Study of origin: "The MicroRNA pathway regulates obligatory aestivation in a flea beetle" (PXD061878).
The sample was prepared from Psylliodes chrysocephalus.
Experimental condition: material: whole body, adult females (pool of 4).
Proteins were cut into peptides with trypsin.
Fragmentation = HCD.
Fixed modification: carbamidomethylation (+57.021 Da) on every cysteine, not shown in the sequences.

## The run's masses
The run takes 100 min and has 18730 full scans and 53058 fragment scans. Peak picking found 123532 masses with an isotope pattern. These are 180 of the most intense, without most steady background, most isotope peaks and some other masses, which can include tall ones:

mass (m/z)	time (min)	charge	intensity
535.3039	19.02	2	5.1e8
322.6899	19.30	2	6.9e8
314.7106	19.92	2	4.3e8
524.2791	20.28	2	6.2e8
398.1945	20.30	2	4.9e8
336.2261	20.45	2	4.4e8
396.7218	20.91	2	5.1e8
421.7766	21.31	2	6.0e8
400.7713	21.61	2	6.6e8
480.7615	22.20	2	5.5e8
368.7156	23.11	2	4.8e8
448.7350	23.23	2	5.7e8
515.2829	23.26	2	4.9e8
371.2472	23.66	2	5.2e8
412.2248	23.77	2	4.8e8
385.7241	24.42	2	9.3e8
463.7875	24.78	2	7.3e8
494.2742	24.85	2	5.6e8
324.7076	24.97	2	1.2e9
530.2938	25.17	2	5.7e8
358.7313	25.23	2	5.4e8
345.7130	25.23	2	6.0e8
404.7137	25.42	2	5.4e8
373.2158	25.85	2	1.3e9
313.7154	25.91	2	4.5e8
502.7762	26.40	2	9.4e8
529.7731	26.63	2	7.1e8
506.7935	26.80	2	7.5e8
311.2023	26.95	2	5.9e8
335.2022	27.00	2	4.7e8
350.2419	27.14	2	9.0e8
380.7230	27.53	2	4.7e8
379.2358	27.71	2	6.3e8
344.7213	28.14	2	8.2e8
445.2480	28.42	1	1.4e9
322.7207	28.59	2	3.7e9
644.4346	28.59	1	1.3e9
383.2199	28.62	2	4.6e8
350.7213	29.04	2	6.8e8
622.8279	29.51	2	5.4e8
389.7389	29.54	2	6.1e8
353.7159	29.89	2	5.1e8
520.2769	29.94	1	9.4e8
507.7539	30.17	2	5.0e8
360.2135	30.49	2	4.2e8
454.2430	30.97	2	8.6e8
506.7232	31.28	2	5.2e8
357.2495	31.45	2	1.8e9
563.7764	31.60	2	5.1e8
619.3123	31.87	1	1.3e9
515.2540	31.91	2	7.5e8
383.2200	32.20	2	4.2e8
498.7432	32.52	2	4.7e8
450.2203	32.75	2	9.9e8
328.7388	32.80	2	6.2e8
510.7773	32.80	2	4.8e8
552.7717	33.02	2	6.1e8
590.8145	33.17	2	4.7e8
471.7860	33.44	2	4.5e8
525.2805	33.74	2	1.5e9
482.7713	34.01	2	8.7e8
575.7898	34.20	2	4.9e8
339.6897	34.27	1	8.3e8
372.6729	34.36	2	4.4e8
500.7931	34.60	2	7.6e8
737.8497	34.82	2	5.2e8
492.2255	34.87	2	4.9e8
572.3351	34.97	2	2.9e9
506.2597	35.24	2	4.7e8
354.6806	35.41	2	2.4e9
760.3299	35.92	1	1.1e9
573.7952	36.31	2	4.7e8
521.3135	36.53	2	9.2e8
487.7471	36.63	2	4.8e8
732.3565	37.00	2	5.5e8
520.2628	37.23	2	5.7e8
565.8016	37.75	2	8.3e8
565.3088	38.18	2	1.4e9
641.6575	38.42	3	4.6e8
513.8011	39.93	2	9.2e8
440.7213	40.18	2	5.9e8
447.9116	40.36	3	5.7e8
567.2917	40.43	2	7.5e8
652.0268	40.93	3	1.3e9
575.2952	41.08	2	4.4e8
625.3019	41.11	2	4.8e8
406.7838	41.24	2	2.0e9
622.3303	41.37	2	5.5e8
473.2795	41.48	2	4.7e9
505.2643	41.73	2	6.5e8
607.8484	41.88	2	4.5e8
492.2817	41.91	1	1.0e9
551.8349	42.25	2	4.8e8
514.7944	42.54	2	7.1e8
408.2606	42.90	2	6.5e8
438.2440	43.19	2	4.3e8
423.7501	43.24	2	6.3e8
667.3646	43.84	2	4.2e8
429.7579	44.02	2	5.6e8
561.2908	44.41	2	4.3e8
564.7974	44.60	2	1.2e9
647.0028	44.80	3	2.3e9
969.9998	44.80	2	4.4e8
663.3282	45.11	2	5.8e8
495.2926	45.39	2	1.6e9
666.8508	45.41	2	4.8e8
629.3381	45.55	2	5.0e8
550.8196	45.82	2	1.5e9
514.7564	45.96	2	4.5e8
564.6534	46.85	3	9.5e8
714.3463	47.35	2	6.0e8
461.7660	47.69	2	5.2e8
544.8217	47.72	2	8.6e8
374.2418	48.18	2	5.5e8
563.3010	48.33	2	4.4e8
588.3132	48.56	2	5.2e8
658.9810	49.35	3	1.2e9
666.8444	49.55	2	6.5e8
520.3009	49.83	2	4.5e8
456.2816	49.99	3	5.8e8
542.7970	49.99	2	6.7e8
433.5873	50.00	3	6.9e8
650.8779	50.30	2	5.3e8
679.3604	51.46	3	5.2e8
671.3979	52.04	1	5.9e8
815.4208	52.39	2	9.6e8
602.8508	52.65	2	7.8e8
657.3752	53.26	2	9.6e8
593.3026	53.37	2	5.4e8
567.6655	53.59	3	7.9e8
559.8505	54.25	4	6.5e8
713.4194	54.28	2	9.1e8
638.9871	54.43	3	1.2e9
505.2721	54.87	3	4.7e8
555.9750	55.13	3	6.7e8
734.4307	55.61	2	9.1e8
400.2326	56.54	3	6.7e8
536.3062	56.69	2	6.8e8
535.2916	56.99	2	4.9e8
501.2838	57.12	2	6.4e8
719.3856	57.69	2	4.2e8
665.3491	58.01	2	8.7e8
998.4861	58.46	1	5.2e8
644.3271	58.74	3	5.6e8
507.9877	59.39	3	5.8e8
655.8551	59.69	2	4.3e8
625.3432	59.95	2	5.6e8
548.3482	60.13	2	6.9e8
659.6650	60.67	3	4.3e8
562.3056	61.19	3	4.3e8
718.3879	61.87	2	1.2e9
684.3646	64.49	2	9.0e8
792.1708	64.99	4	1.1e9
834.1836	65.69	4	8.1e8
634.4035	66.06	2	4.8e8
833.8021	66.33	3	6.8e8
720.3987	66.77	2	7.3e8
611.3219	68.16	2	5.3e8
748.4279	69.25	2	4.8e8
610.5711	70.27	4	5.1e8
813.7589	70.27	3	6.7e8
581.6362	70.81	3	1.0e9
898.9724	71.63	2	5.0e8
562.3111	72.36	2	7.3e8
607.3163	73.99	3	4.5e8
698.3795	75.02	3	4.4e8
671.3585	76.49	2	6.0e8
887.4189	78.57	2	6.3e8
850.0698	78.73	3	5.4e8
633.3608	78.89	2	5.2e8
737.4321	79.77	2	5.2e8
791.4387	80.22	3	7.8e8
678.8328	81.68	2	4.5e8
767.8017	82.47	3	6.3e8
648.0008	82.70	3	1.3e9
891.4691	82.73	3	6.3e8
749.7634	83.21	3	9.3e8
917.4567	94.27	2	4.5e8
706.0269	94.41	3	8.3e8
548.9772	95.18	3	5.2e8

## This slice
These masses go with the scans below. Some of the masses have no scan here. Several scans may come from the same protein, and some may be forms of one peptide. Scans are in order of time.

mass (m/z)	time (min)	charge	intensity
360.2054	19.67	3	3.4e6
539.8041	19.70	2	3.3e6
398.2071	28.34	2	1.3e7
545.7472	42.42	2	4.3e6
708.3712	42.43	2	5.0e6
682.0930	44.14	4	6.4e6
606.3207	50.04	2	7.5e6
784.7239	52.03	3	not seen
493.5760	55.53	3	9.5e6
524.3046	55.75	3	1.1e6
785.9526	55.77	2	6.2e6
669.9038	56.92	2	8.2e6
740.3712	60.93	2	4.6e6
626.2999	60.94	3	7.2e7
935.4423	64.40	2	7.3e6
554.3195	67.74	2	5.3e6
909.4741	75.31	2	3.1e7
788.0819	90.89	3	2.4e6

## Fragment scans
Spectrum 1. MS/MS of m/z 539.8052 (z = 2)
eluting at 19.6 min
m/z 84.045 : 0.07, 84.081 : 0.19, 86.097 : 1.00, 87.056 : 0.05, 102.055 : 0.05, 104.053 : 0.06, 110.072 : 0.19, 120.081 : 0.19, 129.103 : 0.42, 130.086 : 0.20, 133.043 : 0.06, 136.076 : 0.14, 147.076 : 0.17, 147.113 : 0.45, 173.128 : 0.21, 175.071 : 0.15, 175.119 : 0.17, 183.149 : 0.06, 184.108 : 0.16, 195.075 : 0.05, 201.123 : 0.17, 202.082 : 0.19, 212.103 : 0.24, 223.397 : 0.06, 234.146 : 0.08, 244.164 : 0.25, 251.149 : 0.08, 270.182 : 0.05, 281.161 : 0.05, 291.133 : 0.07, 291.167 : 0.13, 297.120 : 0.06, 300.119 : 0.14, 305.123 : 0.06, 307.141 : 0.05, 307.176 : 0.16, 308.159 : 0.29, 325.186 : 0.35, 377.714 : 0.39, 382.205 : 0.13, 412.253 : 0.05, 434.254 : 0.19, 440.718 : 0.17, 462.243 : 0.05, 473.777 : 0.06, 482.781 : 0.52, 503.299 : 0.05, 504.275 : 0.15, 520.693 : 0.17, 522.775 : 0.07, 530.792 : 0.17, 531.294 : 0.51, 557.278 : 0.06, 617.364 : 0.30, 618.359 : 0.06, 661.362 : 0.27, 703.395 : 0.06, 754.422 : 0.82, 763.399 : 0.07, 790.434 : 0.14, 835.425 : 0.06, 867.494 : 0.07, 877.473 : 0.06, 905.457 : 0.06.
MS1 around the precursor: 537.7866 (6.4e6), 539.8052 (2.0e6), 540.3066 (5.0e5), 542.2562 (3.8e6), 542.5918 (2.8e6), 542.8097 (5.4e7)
Candidates:
1. NPIHLNVGSK, probability 0.99
Assigned peaks:
y1 147.113
y2 234.146
y3 291.167
y5 504.275
y6 617.364
y7 754.422
y7^2 377.714
y8 867.494
y8^2 434.254
y9^2 482.781
b2 212.103
b3 325.186
b4 462.243
y1-18 129.103
y1-17 130.086
y9-18^2 473.777
b2-17 195.075
b3-18 307.176
b3-17 308.159
a1 87.056
a2 184.108
p-18^2 530.792
p-17^2 531.294
internal IH 251.149
imm K-17 84.081
imm L/I 86.097
imm H 110.072

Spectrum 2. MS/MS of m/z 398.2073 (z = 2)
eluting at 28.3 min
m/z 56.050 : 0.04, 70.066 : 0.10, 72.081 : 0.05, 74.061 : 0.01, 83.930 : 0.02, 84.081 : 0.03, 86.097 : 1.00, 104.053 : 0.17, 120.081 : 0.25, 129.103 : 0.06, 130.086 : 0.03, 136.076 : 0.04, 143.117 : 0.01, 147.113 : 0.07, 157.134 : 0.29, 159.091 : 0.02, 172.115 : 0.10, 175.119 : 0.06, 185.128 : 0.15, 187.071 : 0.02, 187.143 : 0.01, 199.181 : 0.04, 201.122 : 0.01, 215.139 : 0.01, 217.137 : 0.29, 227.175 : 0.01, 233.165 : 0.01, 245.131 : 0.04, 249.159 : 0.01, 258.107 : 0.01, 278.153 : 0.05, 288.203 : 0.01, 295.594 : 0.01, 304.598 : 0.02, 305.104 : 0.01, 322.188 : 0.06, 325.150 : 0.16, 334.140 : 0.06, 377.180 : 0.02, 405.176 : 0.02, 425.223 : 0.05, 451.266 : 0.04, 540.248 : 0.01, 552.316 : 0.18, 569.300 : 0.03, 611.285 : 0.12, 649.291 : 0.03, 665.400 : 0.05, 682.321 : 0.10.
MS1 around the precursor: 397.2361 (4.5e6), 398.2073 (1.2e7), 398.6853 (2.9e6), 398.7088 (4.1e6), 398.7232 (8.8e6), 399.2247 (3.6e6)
Candidates:
1. LAADFMK, probability 0.99
Assigned peaks:
y1 147.113
y2 278.153
y3 425.223
y4 540.248
y5 611.285
y6 682.321
b2 185.128
y1-18 129.103
y1-17 130.086
a2 157.134
internal AD 187.071
internal AAD 258.107
internal ADF 334.140
internal AADF 405.176
imm K-17 84.081
imm L/I 86.097
imm M 104.053
imm F 120.081

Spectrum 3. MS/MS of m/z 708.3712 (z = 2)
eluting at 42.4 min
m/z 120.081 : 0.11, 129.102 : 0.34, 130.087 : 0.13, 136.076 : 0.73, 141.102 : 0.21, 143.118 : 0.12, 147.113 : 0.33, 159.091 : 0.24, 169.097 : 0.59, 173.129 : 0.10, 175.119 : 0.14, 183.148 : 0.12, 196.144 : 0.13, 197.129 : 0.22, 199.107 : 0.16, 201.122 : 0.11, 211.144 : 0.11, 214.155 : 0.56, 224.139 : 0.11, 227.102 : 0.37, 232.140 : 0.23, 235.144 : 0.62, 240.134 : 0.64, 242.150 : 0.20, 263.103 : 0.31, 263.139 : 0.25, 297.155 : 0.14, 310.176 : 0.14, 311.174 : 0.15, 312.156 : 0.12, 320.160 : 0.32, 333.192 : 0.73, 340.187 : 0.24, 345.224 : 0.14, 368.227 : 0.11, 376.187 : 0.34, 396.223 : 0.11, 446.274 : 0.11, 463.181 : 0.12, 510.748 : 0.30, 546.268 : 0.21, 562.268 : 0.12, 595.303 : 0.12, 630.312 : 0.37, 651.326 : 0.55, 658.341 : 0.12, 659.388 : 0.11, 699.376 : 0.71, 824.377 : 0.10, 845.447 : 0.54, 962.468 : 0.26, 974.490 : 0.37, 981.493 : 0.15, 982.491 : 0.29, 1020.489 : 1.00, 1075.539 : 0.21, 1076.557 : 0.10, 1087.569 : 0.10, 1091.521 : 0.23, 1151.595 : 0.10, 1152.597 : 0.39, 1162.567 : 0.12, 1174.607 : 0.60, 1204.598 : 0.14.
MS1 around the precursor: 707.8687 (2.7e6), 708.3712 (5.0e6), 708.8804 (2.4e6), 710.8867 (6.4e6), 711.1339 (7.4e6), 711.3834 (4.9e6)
Candidates:
1. QISLEGENSIIGR, probability 0.90
Assigned peaks:
y1 175.119
y2 232.140
y3 345.224
y6 659.388
y8 845.447
y9 974.490
y10 1087.569
y11 1174.607
b2 242.150
b2-18 224.139
b3-18 311.174
b3-17 312.156
a2 214.155
p-18^2 699.376

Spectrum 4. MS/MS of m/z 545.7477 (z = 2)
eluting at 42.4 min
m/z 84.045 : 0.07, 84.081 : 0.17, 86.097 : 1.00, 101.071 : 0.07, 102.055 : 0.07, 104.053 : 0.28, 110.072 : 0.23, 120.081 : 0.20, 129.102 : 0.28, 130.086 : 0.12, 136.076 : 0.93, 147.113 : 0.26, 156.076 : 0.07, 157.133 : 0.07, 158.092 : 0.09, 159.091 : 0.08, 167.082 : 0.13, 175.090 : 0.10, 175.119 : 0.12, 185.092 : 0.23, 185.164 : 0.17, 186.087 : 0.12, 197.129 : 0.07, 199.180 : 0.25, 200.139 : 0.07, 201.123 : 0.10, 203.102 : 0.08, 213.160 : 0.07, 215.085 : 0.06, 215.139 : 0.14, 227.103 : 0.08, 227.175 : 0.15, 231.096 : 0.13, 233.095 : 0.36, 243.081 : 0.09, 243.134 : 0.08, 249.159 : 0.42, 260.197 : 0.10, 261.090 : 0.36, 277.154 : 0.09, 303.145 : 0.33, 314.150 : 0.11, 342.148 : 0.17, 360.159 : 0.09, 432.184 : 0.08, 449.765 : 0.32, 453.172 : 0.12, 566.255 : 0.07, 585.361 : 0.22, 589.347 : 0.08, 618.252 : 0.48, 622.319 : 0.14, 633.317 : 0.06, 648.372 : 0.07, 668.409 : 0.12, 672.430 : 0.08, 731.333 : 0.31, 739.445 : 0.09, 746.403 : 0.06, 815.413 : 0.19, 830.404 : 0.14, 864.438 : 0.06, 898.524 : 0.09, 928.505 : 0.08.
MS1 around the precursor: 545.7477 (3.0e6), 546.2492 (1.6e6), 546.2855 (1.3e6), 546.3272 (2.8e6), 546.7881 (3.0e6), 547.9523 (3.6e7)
Candidates:
1. EMVLGEEHF, probability 0.99
Assigned peaks:
y2 303.145
y3 432.184
y5 618.252
y6 731.333
y7 830.404
b2 261.090
b3 360.159
b2-18 243.081
b3-18 342.148
a1 102.055
a2 233.095
internal GEEH 453.172
imm E-18 84.045
imm L/I 86.097
imm M 104.053
imm H 110.072
imm F 120.081

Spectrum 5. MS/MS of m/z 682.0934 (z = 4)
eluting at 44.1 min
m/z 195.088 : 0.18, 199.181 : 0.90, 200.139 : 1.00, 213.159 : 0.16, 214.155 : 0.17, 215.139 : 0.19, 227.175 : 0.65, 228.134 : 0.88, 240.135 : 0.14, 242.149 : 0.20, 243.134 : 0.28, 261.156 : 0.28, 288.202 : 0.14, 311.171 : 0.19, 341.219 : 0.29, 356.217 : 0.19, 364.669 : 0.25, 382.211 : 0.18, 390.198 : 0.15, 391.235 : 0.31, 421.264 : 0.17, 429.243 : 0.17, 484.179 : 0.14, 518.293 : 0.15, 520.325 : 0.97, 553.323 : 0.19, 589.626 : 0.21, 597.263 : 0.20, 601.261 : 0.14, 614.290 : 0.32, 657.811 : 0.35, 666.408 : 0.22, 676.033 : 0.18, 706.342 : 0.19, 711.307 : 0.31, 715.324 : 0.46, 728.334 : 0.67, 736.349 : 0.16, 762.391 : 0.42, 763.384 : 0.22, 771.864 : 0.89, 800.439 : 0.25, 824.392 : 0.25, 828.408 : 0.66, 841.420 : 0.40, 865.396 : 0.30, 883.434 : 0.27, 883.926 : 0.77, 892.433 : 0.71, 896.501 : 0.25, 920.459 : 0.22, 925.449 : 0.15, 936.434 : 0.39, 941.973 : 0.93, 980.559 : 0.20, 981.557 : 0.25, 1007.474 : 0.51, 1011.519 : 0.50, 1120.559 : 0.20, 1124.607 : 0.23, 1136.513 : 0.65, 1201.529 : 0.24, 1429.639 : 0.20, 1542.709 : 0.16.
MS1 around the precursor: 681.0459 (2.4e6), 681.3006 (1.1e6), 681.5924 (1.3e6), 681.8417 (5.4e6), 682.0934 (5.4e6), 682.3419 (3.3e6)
Candidates:
1. NLSANNNIVQIIDICQEHEKENK picked at isotope +2, probability 0.99
Assigned peaks:
y2 261.156
y3 390.198
y4 518.293
y9 1201.529
y10^2 657.811
y11 1429.639
y11^2 715.324
y12 1542.709
y12^2 771.864
y13^2 828.408
y14^2 892.433
y15^2 941.973
b2 228.134
b6 614.290
b7 728.334
b8 841.420
y14-18^2 883.434
y14-17^2 883.926
b6-17 597.263
b7-17 711.307
b8-17 824.392
a2 200.139
internal II-28 199.181
internal IV 213.159
internal QI-28 214.155
internal II 227.175
internal QI 242.149
internal IVQ 341.219

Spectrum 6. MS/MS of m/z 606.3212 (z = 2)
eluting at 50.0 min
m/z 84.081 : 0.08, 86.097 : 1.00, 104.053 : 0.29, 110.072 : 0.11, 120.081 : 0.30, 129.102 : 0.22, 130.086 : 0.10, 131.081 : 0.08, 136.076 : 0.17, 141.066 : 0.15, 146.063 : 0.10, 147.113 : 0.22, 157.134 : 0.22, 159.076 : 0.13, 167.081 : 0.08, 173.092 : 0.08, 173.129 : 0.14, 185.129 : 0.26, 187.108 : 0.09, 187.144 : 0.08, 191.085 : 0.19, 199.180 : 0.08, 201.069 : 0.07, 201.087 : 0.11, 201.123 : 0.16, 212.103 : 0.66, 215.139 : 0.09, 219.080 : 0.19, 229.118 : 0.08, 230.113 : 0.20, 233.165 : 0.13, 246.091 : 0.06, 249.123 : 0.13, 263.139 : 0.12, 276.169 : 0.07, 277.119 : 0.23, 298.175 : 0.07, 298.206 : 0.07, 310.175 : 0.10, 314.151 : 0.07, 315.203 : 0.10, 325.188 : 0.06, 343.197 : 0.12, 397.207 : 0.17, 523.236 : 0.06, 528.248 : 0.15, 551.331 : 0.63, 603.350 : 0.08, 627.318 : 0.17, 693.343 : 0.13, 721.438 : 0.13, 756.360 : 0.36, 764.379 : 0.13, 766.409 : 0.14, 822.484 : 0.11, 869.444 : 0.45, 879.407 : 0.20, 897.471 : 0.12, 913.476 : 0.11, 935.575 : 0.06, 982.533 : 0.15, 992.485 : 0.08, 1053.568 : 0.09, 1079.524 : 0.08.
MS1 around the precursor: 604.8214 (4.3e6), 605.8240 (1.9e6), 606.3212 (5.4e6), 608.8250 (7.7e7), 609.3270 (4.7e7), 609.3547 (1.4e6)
Candidates:
1. GTALLEVMSYK, probability 0.99
Assigned peaks:
y1 147.113
y2 310.175
y3 397.207
y4 528.248
y5 627.318
y6 756.360
y7 869.444
y8 982.533
y9 1053.568
b2 159.076
b3 230.113
b4 343.197
y1-18 129.102
y1-17 130.086
b2-18 141.066
b3-18 212.103
b4-18 325.188
a2 131.081
a4 315.203
internal AL-28 157.134
internal TA 173.092
internal AL 185.129
internal MS-28 191.085
internal MS-18 201.069
internal EV-28 201.123
internal MS 219.080
internal EV 229.118
imm K-17 84.081
imm L/I 86.097
imm M 104.053
imm Y 136.076

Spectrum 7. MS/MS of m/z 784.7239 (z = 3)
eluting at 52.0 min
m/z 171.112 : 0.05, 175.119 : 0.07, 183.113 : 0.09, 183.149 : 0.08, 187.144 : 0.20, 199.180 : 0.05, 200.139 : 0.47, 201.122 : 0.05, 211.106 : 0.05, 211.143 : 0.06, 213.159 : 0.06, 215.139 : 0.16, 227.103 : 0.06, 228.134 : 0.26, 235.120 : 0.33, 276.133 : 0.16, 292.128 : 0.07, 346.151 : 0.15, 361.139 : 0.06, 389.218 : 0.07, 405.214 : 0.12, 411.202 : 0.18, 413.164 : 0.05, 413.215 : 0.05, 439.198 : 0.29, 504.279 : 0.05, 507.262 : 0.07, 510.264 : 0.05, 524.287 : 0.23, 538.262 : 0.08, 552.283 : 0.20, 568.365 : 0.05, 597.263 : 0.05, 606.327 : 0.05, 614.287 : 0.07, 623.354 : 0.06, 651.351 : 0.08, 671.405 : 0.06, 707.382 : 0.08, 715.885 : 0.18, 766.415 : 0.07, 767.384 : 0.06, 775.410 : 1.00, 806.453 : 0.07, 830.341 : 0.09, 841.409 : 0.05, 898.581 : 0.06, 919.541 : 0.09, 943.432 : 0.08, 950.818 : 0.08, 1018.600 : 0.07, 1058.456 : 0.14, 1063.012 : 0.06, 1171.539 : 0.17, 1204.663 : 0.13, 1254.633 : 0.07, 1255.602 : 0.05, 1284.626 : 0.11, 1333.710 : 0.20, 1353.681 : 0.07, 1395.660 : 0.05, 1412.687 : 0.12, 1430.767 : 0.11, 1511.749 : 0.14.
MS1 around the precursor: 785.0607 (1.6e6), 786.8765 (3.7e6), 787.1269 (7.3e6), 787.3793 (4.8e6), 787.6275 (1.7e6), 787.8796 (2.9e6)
Candidates:
1. NLSANNNIVQIIDICQEHEK, probability 0.99
Assigned peaks:
y3 413.215
y6 830.341
y7 943.432
y8 1058.456
y9 1171.539
y10 1284.626
y11 1412.687
y12 1511.749
y18^2 1063.012
b2 228.134
b6 614.287
b8 841.409
y11-17 1395.660
b2-17 211.106
b6-17 597.263
a2 200.139

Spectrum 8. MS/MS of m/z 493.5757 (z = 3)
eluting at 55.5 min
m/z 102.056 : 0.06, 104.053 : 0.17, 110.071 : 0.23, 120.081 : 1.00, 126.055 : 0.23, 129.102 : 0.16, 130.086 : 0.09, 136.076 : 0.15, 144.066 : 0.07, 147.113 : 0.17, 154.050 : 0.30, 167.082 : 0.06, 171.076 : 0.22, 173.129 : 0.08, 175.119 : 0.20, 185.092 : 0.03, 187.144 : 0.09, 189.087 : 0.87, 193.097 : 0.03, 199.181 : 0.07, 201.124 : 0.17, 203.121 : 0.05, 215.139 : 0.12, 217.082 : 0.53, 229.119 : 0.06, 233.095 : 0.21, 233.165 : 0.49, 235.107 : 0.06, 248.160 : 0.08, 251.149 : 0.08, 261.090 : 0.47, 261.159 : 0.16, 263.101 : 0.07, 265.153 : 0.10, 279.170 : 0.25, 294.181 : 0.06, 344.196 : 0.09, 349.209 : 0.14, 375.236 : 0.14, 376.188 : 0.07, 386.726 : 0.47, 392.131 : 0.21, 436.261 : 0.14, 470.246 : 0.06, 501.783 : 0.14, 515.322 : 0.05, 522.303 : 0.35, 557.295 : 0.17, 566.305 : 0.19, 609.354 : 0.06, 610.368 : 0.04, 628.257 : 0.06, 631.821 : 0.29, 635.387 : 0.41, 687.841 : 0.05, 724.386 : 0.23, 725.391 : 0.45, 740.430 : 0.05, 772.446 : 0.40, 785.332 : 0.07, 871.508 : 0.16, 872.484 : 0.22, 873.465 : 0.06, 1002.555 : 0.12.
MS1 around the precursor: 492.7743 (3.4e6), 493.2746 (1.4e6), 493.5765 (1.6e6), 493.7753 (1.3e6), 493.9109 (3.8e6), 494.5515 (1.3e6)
Candidates:
1. SEMEMVHLFSLR, probability 0.99
Assigned peaks:
y1 175.119
y3 375.236
y4 522.303
y5 635.387
y6 772.446
y6^2 386.726
y7 871.508
y7^2 436.261
y8 1002.555
y8^2 501.783
y9^2 566.305
y10^2 631.821
b2 217.082
y9-18^2 557.295
a2 189.087
internal SL-28 173.129
internal SL 201.124
internal EM-28 233.095
internal LF-28 233.165
internal FS 235.107
internal HL 251.149
internal EM 261.090
internal LF 261.159
internal MEM 392.131
imm E 102.056
imm M 104.053
imm H 110.071
imm F 120.081

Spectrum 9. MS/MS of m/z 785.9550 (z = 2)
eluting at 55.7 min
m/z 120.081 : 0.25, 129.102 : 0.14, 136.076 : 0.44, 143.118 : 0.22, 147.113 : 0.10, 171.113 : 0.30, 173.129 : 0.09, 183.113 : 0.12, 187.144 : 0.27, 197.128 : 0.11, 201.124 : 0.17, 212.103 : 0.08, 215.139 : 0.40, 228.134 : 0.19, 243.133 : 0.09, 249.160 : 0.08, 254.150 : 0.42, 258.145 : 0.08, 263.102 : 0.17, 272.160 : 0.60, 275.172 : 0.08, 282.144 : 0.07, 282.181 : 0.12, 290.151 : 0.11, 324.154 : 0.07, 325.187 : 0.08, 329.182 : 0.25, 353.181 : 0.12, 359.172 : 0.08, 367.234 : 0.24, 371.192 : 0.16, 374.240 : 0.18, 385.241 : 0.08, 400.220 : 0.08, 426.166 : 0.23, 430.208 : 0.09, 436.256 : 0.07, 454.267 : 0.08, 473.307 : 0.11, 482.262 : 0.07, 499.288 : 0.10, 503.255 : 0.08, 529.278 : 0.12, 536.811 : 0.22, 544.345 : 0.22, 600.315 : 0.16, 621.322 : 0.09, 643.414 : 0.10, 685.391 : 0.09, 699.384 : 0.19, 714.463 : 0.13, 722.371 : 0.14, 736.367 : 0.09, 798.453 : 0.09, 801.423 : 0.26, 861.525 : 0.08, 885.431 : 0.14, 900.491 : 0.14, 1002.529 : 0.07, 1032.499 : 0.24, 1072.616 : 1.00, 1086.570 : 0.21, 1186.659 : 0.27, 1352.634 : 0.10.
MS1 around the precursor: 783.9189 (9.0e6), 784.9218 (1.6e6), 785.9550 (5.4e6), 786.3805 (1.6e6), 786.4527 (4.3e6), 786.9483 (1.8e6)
Candidates:
1. AVTLNPNFAVAVVQK, probability 0.99
Assigned peaks:
y1 147.113
y2 275.172
y3 374.240
y4 473.307
y5 544.345
y6 643.414
y8 861.525
y10 1072.616
y10^2 536.811
y11 1186.659
b2 171.113
b3 272.160
b4 385.241
b5 499.288
y1-18 129.102
y2-17 258.145
b3-18 254.150
b4-18 367.234
b5-17 482.262
a2 143.118
internal VT-28 173.129
internal VT-18 183.113
internal TL-28 187.144
internal TL-18 197.128
internal VT 201.124
internal NP 212.103
internal TL 215.139
internal LN 228.134
internal LNP 325.187
internal TLN 329.182
internal PNF 359.172
internal PNFA 430.208
internal PNFAV 529.278
internal PNFAVA 600.315
imm F 120.081

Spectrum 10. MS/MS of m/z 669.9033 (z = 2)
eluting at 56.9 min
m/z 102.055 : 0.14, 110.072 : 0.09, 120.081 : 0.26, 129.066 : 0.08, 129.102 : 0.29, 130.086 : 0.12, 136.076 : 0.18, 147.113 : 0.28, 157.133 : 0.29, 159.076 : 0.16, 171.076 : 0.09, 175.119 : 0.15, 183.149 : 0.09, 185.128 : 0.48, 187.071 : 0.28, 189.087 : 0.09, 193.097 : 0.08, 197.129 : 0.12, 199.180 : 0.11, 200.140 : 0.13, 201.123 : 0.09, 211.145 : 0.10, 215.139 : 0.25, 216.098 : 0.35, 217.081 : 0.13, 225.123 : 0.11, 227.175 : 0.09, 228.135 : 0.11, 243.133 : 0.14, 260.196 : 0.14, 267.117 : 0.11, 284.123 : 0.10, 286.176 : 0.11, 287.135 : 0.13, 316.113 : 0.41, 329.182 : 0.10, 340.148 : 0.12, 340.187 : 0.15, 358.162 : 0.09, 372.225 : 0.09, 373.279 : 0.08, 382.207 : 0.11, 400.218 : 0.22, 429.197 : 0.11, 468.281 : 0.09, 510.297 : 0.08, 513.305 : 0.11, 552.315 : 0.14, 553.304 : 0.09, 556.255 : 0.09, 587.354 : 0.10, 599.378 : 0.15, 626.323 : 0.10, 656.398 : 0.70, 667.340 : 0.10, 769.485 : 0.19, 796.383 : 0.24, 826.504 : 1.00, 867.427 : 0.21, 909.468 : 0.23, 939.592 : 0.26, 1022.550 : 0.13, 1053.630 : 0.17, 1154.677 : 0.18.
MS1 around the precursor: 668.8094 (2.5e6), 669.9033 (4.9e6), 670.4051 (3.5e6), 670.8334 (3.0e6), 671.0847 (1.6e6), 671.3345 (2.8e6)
Candidates:
1. IATNLGIGPELLK, probability 0.99
Assigned peaks:
y1 147.113
y2 260.196
y3 373.279
y5 599.378
y6 656.398
y7 769.485
y8 826.504
y9 939.592
y10 1053.630
y11 1154.677
b2 185.128
b3 286.176
b4 400.218
b5 513.305
y1-18 129.102
y1-17 130.086
b4-18 382.207
b6-18 552.315
b6-17 553.304
a2 157.133
a4 372.225
internal LL-28 199.180
internal NL-28 200.140
internal EL-28 215.139
internal TN 216.098
internal EL-18 225.123
internal LL 227.175
internal NL 228.135
internal EL 243.133
internal GPE 284.123
internal ATN 287.135
internal TNL 329.182
internal PEL 340.187
imm E 102.055
Probable second peptide in the scan: DAELLEDTYLR, charge 2, m/z 669.33; its peaks: y1 175.119, b2 187.071, b3 316.113, b4 429.197, y5 667.340, y6 796.383, y7 909.468, y8 1022.550

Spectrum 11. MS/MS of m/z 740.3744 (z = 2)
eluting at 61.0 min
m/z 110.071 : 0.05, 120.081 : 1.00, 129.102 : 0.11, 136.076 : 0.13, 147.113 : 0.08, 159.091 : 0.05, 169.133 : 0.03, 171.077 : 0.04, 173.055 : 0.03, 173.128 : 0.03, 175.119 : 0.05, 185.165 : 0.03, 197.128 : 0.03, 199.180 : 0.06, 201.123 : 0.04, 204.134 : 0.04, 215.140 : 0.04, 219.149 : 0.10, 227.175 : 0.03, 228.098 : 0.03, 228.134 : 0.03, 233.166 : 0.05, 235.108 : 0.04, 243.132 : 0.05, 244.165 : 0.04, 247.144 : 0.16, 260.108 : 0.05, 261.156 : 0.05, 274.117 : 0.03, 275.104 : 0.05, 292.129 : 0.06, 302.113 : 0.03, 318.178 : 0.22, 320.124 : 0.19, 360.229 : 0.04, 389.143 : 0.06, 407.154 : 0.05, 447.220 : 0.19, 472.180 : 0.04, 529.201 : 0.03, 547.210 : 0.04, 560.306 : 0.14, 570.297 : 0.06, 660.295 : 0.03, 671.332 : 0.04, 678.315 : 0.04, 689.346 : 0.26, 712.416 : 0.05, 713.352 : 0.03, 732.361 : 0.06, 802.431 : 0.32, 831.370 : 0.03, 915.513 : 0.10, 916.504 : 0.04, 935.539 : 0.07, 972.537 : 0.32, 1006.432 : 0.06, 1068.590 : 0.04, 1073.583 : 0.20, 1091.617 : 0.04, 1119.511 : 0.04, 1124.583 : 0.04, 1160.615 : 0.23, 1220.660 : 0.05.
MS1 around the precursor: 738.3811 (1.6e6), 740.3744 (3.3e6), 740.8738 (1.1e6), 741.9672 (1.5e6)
Candidates:
1. DGFSTGLIEIEGGGK, probability 0.90
Assigned peaks:
y1 147.113
y2 204.134
y3 261.156
y4 318.178
y5 447.220
y6 560.306
y7 689.346
y8 802.431
y9 915.513
y10 972.537
y11 1073.583
y12 1160.615
b2 173.055
b3 320.124
b4 407.154
b7 678.315
y1-18 129.102
y7-18 671.332
b3-18 302.113
b4-18 389.143
b6-18 547.210
b7-18 660.295
a3 292.129
internal LI-28 199.180
internal IE-28 215.140
internal LI 227.175
internal FS 235.108
internal IE 243.132
imm F 120.081

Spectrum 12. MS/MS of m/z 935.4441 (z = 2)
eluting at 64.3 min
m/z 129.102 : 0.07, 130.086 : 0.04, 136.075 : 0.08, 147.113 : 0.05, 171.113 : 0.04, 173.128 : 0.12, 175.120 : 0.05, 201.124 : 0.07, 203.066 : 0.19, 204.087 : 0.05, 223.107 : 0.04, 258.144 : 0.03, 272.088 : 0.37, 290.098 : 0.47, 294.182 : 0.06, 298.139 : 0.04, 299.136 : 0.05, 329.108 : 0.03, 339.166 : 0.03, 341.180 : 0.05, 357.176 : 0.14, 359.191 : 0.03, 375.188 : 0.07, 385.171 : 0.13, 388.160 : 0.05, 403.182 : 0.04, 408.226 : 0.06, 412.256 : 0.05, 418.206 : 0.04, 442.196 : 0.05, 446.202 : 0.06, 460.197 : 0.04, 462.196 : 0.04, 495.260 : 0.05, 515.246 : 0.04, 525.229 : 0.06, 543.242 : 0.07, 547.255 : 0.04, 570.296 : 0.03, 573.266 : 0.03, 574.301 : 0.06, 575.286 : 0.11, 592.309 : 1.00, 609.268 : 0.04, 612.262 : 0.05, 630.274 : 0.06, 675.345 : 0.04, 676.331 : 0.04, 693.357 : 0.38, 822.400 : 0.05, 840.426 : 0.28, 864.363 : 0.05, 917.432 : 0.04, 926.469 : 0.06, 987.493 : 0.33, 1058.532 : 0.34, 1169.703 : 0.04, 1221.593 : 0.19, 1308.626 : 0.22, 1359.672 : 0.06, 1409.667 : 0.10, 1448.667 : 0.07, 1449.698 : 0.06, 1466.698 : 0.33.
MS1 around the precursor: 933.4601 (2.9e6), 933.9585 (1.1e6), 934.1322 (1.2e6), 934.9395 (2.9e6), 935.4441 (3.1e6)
Candidates:
1. SDSIGTSYAFFTPSNFK picked at isotope +1, probability 0.99
Assigned peaks:
y1 147.113
y2 294.182
y3 408.226
y4 495.260
y5 592.309
y6 693.357
y7 840.426
y8 987.493
y9 1058.532
y10 1221.593
y11 1308.626
y12 1409.667
y13 1466.698
b2 203.066
b3 290.098
b4 403.182
y1-18 129.102
y1-17 130.086
y5-18 574.301
y5-17 575.286
y6-18 675.345
y6-17 676.331
b3-18 272.088
b4-18 385.171
b5-18 442.196
b6-18 543.242
b7-18 630.274
a4 375.188
internal IG 171.113
internal SI-28 173.128
internal SI 201.124
internal SIG 258.144
internal PSN 299.136
internal SIGT 359.191
internal PSNF 446.202
imm Y 136.075

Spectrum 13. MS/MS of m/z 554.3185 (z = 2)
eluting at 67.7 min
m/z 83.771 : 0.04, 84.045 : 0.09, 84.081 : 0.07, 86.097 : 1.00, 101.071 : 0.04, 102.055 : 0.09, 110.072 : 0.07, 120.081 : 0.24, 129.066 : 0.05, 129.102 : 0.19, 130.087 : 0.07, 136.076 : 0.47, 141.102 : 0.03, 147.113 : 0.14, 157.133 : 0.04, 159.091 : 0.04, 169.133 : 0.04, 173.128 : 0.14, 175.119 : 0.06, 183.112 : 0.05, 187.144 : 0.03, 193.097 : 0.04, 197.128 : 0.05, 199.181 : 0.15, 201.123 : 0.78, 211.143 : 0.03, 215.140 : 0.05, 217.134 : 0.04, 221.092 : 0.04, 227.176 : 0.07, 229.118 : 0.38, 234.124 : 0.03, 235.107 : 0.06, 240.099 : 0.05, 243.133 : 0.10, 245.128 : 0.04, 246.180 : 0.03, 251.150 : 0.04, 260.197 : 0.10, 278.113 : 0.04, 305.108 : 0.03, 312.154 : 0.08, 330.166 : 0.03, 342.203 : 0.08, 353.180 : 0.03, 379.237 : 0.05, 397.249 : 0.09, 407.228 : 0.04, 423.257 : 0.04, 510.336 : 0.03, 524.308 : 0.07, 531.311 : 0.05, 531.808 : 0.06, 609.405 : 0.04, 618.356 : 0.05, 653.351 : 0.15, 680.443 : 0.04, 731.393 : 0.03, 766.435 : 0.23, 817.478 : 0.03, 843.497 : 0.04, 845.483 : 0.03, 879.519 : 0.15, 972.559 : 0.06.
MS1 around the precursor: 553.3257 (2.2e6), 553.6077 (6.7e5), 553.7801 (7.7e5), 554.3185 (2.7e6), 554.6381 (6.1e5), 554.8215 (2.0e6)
Candidates:
1. DLLLETYLK, probability 0.99
Assigned peaks:
y1 147.113
y2 260.197
y3 423.257
y4 524.308
y5 653.351
y6 766.435
y7 879.519
b2 229.118
b3 342.203
y1-18 129.102
y1-17 130.087
a2 201.123
internal LL-28 199.181
internal LE-28 215.140
internal LL 227.176
internal LE 243.133
imm E-18 84.045
imm K-17 84.081
imm L/I 86.097
imm E 102.055
imm Y 136.076

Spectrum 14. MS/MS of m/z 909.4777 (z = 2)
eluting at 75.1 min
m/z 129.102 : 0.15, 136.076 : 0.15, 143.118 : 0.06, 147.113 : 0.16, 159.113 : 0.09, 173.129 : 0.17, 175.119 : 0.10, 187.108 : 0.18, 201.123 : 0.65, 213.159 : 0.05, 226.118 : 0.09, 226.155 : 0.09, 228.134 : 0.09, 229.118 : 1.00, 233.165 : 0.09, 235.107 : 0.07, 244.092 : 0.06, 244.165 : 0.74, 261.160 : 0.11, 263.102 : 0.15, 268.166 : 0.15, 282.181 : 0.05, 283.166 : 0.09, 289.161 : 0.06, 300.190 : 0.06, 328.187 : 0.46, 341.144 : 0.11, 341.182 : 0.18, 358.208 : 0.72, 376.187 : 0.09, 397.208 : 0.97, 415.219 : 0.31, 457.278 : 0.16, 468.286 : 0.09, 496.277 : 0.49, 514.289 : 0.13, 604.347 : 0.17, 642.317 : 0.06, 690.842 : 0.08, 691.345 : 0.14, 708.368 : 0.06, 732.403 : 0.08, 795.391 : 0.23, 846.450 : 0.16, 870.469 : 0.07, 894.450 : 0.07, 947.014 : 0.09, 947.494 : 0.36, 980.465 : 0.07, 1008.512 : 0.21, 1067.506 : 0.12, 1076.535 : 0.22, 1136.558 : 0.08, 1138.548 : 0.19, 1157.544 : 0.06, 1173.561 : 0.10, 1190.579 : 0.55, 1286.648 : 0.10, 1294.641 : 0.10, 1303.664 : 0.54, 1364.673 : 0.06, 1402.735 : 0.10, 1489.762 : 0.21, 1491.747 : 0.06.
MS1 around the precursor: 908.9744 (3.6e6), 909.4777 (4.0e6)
Candidates:
1. DLVSVLNETNQFVNPK picked at isotope +1, probability 0.99
Assigned peaks:
y1 147.113
y2 244.165
y3 358.208
y4 457.278
y5 604.347
y6 732.403
y7 846.450
y8 947.494
y9 1076.535
y10 1190.579
y11 1303.664
y12 1402.735
y13 1489.762
b2 229.118
b3 328.187
b4 415.219
b5 514.289
y1-18 129.102
y2-18 226.155
y3-17 341.182
y10-17 1173.561
y11-17 1286.648
b4-18 397.208
b5-18 496.277
a2 201.123
a3 300.190
internal VS-28 159.113
internal VS 187.108
internal LV 213.159
internal LN 228.134
internal NE 244.092

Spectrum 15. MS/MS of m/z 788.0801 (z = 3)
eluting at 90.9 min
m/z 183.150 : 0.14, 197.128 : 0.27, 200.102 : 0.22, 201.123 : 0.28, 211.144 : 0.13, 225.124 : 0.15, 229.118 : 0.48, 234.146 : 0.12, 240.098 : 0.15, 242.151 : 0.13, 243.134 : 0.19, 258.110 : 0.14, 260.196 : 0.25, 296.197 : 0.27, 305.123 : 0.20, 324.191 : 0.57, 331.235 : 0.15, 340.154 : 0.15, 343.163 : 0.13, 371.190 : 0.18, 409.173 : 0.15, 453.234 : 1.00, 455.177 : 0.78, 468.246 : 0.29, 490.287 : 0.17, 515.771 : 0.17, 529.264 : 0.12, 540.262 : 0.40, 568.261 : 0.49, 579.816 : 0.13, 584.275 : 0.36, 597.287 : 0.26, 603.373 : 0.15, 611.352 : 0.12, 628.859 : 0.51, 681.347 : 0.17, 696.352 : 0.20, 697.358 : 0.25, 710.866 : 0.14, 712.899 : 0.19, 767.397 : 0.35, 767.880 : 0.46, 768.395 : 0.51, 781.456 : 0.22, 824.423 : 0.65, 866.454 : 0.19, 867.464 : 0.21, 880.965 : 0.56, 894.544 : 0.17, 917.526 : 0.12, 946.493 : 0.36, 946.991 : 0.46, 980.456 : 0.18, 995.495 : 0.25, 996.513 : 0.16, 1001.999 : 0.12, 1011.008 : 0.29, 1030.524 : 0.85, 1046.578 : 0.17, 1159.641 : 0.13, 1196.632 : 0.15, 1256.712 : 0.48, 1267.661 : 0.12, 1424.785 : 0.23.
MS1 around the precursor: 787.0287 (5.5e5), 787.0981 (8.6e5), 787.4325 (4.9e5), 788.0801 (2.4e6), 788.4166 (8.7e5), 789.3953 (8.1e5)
Candidates:
1. (pyro)-QIDDILEQPAPLEQSVLTEIK, probability 0.90
2. QLVEMLLNDFKPDEVCVALK picked at isotope +1, probability 0.05
Assigned peaks (first sequence):
y2 260.196
y4 490.287
y5 603.373
y8 917.526
y9 1046.578
y10 1159.641
y11 1256.712
y11^2 628.859
y13 1424.785
y13^2 712.899
b2 225.124
b3 340.154
b4 455.177
b5 568.261
b6 681.347
a2 197.128
internal LEQ 371.190
internal LEQP 468.246

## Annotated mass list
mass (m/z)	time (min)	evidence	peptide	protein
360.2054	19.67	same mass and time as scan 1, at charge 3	NPIHLNVGSK	RNA helicase (A0A9P0GH16)
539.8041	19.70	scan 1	NPIHLNVGSK	RNA helicase (A0A9P0GH16)
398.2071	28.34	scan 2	LAADFMK	RNA helicase (A0A9P0GH16)
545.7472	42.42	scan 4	EMVLGEEHF	Ribosome maturation protein SBDS (A0A9P0CCB6)
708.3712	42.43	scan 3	QISLEGENSIIGR	Superoxide dismutase [Cu-Zn] (A0A9P0CWJ3)
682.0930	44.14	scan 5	NLSANNNIVQIIDICQEHEKENK picked at isotope +2	RNA helicase (A0A9P0GH16)
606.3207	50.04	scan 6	GTALLEVMSYK	Ribosome maturation protein SBDS (A0A9P0CCB6)
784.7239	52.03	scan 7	NLSANNNIVQIIDICQEHEK	RNA helicase (A0A9P0GH16)
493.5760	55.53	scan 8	SEMEMVHLFSLR	Mitochondrial import receptor subunit TOM70 (A0A9P0G6I2)
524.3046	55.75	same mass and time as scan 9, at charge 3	AVTLNPNFAVAVVQK	Mitochondrial import receptor subunit TOM70 (A0A9P0G6I2)
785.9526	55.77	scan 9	AVTLNPNFAVAVVQK	Mitochondrial import receptor subunit TOM70 (A0A9P0G6I2)
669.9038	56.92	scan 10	IATNLGIGPELLK	Mitochondrial import receptor subunit TOM70 (A0A9P0G6I2)
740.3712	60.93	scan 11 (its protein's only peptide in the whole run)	DGFSTGLIEIEGGGK	Glycine-rich cell wall structural protein 1.8-like (A0A9P0CP03) (rests on one peptide)
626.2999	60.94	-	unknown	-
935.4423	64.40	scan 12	SDSIGTSYAFFTPSNFK picked at isotope +1	RNA helicase (A0A9P0GH16)
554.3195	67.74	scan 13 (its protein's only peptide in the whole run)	DLLLETYLK	type I protein arginine methyltransferase (A0A9P0GAC7) (rests on one peptide)
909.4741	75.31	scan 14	DLVSVLNETNQFVNPK picked at isotope +1	RNA helicase (A0A9P0GH16)
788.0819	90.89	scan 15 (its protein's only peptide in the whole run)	(pyro)-QIDDILEQPAPLEQSVLTEIK	Resistance to inhibitors of cholinesterase protein 3 N-terminal domain-containing protein (A0A9P0D4I6) (rests on one peptide)

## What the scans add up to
- Scans 1, 2, 5, 7, 12 and 14: 6 peptides of RNA helicase (PSYICH_LOCUS13022, A0A9P0GH16). These scans cover residues 330-369, 478-494 and 498-513 of its 565 residues.
- Scans 4 and 6: 2 peptides of Ribosome maturation protein SBDS (PSYICH_LOCUS1454, A0A9P0CCB6). These scans cover residues 233-252 of its 252 residues.
- Scans 8, 9 and 10: 3 peptides of Mitochondrial import receptor subunit TOM70 (PSYICH_LOCUS605, A0A9P0G6I2). These scans cover residues 360-374, 510-521 and 530-542 of its 545 residues.